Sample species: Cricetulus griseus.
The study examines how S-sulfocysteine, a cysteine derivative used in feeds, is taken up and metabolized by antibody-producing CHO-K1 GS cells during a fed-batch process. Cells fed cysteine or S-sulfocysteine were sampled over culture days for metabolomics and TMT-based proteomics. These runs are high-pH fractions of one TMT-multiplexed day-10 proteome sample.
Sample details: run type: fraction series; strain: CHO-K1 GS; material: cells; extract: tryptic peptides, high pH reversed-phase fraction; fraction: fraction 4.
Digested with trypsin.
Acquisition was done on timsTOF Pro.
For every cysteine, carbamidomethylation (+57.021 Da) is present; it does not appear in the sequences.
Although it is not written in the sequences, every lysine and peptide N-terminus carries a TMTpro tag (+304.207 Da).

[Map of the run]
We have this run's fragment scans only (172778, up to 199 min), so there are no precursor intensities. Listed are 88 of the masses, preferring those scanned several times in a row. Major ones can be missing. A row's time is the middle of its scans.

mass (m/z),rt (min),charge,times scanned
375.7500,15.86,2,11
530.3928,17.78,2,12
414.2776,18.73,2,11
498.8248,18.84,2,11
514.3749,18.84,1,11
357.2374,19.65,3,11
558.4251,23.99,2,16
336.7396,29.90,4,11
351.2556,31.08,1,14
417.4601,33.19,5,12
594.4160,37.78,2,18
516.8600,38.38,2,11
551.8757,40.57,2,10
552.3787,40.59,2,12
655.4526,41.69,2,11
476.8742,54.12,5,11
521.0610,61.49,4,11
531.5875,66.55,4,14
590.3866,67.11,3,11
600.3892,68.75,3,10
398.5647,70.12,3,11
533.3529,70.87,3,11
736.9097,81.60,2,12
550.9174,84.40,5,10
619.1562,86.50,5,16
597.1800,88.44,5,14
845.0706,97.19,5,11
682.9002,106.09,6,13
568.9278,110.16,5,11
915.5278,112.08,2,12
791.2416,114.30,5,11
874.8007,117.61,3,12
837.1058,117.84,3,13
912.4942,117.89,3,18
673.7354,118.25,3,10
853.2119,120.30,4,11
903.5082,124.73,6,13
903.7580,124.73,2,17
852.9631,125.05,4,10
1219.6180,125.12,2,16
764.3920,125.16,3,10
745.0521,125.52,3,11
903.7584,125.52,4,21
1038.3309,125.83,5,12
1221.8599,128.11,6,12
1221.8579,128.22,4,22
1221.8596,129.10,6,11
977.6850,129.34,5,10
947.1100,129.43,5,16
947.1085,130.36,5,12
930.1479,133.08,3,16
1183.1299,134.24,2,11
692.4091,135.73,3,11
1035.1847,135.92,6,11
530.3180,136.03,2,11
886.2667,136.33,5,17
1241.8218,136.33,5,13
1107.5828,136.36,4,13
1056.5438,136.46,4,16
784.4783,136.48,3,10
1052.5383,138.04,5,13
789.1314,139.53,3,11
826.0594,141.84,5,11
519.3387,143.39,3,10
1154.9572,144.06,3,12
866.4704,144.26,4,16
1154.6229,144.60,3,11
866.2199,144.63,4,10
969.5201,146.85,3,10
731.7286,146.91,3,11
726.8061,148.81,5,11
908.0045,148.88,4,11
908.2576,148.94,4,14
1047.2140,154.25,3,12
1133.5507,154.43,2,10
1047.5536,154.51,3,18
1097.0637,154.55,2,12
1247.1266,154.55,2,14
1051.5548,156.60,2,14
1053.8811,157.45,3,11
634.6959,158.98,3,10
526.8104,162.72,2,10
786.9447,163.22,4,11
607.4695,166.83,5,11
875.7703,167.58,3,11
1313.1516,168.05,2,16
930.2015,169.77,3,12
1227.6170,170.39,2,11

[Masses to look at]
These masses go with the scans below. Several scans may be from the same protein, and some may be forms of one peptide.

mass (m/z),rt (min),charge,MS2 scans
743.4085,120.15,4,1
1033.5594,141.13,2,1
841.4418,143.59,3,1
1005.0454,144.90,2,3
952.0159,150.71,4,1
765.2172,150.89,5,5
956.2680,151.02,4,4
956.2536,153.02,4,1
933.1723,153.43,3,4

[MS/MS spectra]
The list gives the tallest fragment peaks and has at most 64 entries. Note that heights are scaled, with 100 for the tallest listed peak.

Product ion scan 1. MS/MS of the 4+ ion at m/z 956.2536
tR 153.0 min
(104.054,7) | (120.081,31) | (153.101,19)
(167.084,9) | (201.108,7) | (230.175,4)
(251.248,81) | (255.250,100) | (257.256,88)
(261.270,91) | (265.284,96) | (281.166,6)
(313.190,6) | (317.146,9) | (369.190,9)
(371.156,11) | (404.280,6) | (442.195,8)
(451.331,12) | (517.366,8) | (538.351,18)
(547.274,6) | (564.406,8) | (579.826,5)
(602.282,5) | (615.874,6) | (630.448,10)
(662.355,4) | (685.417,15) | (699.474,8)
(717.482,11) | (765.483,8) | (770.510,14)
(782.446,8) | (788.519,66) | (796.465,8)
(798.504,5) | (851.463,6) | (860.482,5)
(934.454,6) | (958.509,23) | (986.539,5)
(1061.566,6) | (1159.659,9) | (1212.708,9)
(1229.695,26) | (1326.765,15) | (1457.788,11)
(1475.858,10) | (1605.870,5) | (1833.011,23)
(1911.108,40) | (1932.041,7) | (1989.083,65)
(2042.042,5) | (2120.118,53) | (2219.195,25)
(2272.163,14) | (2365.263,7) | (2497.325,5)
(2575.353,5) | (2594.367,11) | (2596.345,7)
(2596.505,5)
Ions assigned: no assignments
Proposed peptides: no peptide assigned

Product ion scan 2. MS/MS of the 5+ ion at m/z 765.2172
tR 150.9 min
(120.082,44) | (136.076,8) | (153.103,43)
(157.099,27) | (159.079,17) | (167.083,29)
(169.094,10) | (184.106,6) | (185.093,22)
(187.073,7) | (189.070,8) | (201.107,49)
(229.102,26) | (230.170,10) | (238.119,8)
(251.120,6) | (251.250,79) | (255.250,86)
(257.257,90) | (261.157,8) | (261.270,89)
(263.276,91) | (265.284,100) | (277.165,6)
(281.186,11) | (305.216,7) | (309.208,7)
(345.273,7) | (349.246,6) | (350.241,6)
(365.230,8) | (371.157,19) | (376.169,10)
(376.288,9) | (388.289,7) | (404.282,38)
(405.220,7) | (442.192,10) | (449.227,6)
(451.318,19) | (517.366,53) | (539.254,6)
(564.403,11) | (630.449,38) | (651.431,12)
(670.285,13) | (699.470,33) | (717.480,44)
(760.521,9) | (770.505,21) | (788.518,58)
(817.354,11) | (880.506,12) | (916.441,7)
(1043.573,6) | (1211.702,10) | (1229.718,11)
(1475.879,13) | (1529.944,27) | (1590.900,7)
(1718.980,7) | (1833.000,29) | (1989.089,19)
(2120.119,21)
Ions assigned: no assignments
Proposed peptides: none found

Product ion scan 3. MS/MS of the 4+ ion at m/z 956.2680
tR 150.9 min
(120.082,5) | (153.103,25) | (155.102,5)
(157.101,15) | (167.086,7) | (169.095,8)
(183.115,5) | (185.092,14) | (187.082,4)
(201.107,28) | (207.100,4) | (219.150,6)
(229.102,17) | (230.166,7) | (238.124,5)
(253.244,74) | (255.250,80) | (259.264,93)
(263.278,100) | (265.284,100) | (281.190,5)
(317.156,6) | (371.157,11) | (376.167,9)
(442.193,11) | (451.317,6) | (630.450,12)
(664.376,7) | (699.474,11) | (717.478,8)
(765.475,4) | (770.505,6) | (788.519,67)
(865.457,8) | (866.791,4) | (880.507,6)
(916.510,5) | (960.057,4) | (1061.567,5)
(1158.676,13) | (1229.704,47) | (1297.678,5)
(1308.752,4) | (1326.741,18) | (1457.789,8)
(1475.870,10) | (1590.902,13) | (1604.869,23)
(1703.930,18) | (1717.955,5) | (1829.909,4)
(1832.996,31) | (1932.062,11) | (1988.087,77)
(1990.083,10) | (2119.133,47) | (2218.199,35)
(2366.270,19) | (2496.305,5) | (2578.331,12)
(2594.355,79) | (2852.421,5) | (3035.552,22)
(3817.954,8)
Ions assigned:
y1+: 451.317
y4+: 765.475
y5+: 880.507
y7+: 1475.870
y8+: 1590.902
y13+: 2119.133
y14+: 2218.199
y16+: 2496.305
b3+: 630.450
b4+: 717.478
b5+: 788.519
b9+: 1158.676
b10+: 1229.704
b11+: 1326.741
b12+: 1457.789
b13+: 1604.869
b14+: 1703.930
b4-H2O+: 699.474
b5-H2O+: 770.505
b11-H2O+: 1308.752
b15-H2O+: 1832.996
int PSAD: 371.157
int PMF: 376.167
int PSADA: 442.193
imm(F): 120.082
Proposed peptides:
  VIISAPSADAPMFVM[+15.9949]GVN[-17.0265]QDKYDNSLK (long shot, 30%)
  VIISAPSADAPMFVM[+15.9949]GVNQ[-17.0265]DKYDNSLK (long shot, 20%)
  anything else (toss-up, 50%)
Localization is not certain.

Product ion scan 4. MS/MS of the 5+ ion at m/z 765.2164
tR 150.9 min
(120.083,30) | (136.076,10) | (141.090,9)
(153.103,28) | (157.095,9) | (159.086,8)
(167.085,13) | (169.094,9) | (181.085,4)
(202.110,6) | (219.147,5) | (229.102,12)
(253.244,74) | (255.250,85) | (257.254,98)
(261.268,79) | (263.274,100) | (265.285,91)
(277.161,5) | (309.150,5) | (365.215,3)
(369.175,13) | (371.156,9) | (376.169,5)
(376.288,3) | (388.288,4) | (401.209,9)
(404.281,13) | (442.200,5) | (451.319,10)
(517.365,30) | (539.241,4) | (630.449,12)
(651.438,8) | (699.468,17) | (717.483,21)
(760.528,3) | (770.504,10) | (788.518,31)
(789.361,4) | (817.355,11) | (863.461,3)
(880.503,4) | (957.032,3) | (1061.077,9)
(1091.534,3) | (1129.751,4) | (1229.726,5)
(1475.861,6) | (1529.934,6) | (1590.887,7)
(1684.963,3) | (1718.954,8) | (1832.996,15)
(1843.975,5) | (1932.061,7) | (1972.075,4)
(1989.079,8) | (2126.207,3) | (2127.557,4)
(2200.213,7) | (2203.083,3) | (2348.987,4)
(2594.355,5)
Ions assigned: no assignments
Proposed peptides: none found

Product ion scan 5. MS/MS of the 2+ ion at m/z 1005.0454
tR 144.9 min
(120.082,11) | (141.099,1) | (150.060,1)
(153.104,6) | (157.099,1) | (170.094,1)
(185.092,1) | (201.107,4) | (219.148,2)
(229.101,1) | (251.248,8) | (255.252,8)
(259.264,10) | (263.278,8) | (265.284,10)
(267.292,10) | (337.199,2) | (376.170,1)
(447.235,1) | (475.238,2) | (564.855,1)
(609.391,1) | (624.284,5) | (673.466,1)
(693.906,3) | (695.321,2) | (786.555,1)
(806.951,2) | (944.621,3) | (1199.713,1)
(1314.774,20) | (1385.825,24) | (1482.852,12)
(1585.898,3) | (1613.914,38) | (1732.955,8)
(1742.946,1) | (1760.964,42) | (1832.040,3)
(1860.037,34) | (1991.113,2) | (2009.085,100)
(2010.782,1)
Ions assigned:
y1+: 150.060
y5+: 624.284
y6+: 695.321
b3+: 673.466
b4+: 786.555
b6+: 944.621
b8++: 564.855
b10+: 1314.774
b11+: 1385.825
b12+: 1482.852
b13+: 1613.914
b14+: 1760.964
b15+: 1860.037
b14-H2O+: 1742.946
a13+: 1585.898
a15+: 1832.040
prec+: 2009.085
int PS-CO: 157.099
int PS: 185.092
int PM-CO: 201.107
int PM: 229.101
int PMF: 376.170
int PMFV: 475.238
imm(F): 120.082
Proposed peptides:
  RVIISAPSADAPMFVM (likely, 70%)
  RVILSAPSADAPMFVM (long shot, 25%)
Leucine and isoleucine cannot be told apart here.

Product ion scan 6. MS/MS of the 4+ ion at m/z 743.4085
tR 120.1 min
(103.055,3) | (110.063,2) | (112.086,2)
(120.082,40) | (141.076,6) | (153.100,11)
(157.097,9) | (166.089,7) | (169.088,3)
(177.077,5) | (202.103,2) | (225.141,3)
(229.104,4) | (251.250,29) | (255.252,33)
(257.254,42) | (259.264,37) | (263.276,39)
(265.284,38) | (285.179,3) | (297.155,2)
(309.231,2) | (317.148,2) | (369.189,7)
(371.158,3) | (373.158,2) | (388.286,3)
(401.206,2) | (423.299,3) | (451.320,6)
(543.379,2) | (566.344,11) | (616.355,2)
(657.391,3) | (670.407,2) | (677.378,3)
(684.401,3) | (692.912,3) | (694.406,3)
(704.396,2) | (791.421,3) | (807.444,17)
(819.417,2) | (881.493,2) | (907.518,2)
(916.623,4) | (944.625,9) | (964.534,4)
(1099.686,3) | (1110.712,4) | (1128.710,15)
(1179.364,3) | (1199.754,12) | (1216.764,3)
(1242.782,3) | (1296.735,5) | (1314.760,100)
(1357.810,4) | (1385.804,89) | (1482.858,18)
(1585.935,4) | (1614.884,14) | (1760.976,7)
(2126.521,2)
Ions assigned:
y1+: 451.320
y2+: 566.344
y3+: 694.406
y5+: 907.518
y6+: 964.534
b6+: 944.625
b8+: 1128.710
b9+: 1199.754
b10+: 1314.760
b11+: 1385.804
b12+: 1482.858
b13++: 807.444
b14+: 1760.976
y3-NH3+: 677.378
y4-NH3+: 791.421
b8-H2O+: 1110.712
b10-H2O+: 1296.735
b11-H2O++: 684.401
a6+: 916.623
a11+: 1357.810
int GV: 157.097
int PSAD: 371.158
imm(R-NH3): 112.086
imm(F): 120.082
Proposed peptides:
  RVIISAPSADAPMFVM[+15.9949]GVNQDK (near certain, 98%)

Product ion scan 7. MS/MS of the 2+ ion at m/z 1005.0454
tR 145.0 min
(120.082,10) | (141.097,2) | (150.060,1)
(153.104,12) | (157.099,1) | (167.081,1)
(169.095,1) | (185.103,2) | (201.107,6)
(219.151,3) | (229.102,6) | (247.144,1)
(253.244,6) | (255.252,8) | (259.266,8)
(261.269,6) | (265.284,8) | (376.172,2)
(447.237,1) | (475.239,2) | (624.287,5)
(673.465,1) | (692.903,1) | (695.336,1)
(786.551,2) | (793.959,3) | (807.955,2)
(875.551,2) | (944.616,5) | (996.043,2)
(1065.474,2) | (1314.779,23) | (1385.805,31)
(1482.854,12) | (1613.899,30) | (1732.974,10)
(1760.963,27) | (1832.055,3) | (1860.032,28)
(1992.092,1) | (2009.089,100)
Compared with scan 6, the neutral mass is about 961.53 Da lighter. Recurring here: that scan's b6+, b10+, b11+, b12+ and b14+.
Ions assigned:
y1+: 150.060
y5+: 624.287
y10+: 1065.474
b3+: 673.465
b4+: 786.551
b6+: 944.616
b10+: 1314.779
b11+: 1385.805
b12+: 1482.854
b13+: 1613.899
b14+: 1760.963
b15+: 1860.032
a14+: 1732.974
prec-H2O++: 996.043
prec+: 2009.089
int AP: 169.095
int PM-CO: 201.107
int FV-CO: 219.151
int PM: 229.102
int FV: 247.144
int PMFV: 475.239
imm(F): 120.082
Proposed peptides:
  RVIISAPSADAPMFVM (likely, 70%)
  RVILSAPSADAPMFVM (long shot, 25%)
Leucine and isoleucine cannot be told apart here.

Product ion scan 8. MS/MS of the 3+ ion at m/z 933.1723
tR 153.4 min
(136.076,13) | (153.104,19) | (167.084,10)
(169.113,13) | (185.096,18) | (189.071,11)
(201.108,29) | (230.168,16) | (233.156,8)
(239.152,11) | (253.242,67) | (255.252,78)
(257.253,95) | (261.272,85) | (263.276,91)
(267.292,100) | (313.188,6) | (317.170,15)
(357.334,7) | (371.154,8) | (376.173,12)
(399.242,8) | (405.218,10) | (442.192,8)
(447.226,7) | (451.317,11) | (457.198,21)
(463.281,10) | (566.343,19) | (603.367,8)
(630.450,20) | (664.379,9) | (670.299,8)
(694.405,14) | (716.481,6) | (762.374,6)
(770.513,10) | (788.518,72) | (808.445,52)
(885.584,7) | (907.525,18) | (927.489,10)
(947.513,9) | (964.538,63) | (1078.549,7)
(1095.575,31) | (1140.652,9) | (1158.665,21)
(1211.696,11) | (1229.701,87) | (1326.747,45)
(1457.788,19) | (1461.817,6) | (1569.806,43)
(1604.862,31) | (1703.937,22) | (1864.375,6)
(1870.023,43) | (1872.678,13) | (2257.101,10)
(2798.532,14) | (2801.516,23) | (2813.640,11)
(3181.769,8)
Ions assigned: no assignments
Proposed peptides: unassigned

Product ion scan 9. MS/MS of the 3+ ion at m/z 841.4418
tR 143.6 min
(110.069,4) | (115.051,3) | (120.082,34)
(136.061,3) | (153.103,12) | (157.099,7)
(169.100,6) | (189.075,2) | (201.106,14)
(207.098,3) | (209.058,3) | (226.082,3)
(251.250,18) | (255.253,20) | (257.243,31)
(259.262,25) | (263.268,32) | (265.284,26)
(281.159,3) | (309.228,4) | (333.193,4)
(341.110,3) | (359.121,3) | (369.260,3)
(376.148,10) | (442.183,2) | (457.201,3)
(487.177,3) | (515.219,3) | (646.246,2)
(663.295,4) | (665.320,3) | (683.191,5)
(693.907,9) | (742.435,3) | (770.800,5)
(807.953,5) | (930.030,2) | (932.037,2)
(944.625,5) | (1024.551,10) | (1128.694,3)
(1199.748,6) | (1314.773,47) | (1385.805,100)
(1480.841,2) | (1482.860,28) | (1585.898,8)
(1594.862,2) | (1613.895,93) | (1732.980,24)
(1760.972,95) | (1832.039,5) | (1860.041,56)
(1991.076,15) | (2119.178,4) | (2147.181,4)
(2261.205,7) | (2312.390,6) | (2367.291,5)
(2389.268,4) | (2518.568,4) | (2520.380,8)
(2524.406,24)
Compared with scan 6, the neutral mass is about 448.30 Da lighter. Shared peaks include scan 6's b6+, b8+, b9+, b10+, b11+, b12+ and b14+.
Ions assigned:
y3+: 376.148
b6+: 944.625
b8+: 1128.694
b9+: 1199.748
b10+: 1314.773
b11+: 1385.805
b12+: 1482.860
b13+: 1613.895
b14+: 1760.972
b15+: 1860.041
b16+: 1991.076
b17++: 1024.551
b18+: 2147.181
b19+: 2261.205
b20+: 2389.268
y3-NH3+: 359.121
y4-H2O+: 457.201
y6-NH3+: 646.246
a13+: 1585.898
a14+: 1732.980
a15+: 1832.039
a18+: 2119.178
int GV: 157.099
int PMFVMG: 663.295
imm(F): 120.082
Proposed peptides:
  RVIISAPSADAPMFVMGVNQD (near certain, 99%)

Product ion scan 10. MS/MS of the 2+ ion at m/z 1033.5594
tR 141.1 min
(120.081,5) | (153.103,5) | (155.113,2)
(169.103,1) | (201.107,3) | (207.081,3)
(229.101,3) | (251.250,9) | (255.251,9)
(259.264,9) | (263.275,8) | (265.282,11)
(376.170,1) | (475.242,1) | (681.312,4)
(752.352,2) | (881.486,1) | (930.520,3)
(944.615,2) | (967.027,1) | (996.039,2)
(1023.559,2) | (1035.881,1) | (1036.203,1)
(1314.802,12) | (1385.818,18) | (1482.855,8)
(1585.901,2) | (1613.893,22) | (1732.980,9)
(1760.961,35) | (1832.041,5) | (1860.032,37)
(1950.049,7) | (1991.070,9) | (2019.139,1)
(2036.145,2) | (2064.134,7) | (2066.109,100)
Relative to scan 9, this peptide measures about 456.20 Da lighter. Recurring here: that scan's b6+, b12+, b13+, b14+, b15+ and b16+.
Ions assigned:
y2+: 207.081
y6+: 681.312
y7+: 752.352
b6+: 944.615
b12+: 1482.855
b13+: 1613.893
b14+: 1760.961
b15+: 1860.032
b15++: 930.520
b16+: 1991.070
b16++: 996.039
a13+: 1585.901
a15+: 1832.041
prec+: 2066.109
int PM-CO: 201.107
int PM: 229.101
int PMF: 376.170
imm(F): 120.081
Proposed peptides:
  RVIISAPSADAPMFVMG (likely, 70%)
  RVILSAPSADAPMFVMG (long shot, 25%)
Leucine and isoleucine cannot be told apart here.

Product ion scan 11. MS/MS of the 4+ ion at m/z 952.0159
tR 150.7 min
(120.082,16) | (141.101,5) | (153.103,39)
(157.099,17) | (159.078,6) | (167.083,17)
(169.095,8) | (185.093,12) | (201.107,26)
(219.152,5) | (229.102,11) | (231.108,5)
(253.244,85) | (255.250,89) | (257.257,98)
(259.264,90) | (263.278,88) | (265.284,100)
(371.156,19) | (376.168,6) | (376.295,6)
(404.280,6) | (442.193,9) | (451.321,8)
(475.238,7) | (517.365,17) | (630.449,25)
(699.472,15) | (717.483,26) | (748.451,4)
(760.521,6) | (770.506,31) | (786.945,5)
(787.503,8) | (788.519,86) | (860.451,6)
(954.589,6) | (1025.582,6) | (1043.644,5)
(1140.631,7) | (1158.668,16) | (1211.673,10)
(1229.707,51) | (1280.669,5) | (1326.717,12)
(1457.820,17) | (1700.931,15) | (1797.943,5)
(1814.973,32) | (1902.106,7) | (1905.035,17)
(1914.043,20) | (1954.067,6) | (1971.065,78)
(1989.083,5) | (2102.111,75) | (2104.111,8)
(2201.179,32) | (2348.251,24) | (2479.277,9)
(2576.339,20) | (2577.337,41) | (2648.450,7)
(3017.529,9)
Ions assigned:
y1+: 451.321
y8++: 786.945
y9+: 1700.931
y10+: 1814.973
y11+: 1914.043
y12+: 1971.065
y13+: 2102.111
y14+: 2201.179
y15+: 2348.251
y16+: 2479.277
y17+: 2576.339
y22+: 3017.529
b1+: 404.280
b2+: 517.365
b3+: 630.449
b4+: 717.483
b5+: 788.519
b8+: 1043.644
b9+: 1158.668
b10+: 1229.707
b12+: 1457.820
y4-NH3+: 748.451
y10-NH3+: 1797.943
y12-NH3+: 1954.067
b4-H2O+: 699.472
b5-H2O+: 770.506
b7-H2O+: 954.589
b10-H2O+: 1211.673
a1+: 376.295
a5+: 760.521
int AP-CO: 141.101
int AP: 169.095
int PS: 185.093
int PM-CO: 201.107
int PM: 229.102
int PSAD: 371.156
int PMF: 376.168
int PSADA: 442.193
int PMFV: 475.238
imm(F): 120.082
y17+ isotope: 2577.337
Proposed peptides:
  VIISAPSADAPMFVMGVNQD[-18.0106]KYDNSLK (toss-up, 40%)
  VIISAPSADAPMFVMGVNQDKYD[-18.0106]NSLK (toss-up, 40%)
  anything else (long shot, 20%)
Localization is not certain.

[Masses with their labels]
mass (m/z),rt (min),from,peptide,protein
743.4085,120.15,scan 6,RVIISAPSADAPMFVM[+15.9949]GVNQDK,GAPDH
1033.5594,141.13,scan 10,RVIISAPSADAPMFVMG (I or L uncertain),GAPDH
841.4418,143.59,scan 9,RVIISAPSADAPMFVMGVNQD,GAPDH
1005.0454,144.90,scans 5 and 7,RVIISAPSADAPMFVM (I or L uncertain),GAPDH
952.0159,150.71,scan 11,VIISAPSADAPMFVMGVNQD[-18.0106]KYDNSLK (site uncertain),GAPDH
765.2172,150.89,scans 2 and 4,unassigned,-
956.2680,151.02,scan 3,VIISAPSADAPMFVM[+15.9949]GVN[-17.0265]QDKYDNSLK (only a guess),"GAPDH, if the peptide is right"
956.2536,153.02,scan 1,unassigned,-
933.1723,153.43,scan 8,unassigned,-

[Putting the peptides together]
- Scans 5, 6, 7, 9, 10 and 11: 5 peptides of Glyceraldehyde-3-phosphate dehydrogenase (GAPDH, P17244). These scans cover residues 116-143 of its 333 residues. Scan 3 may belong here too.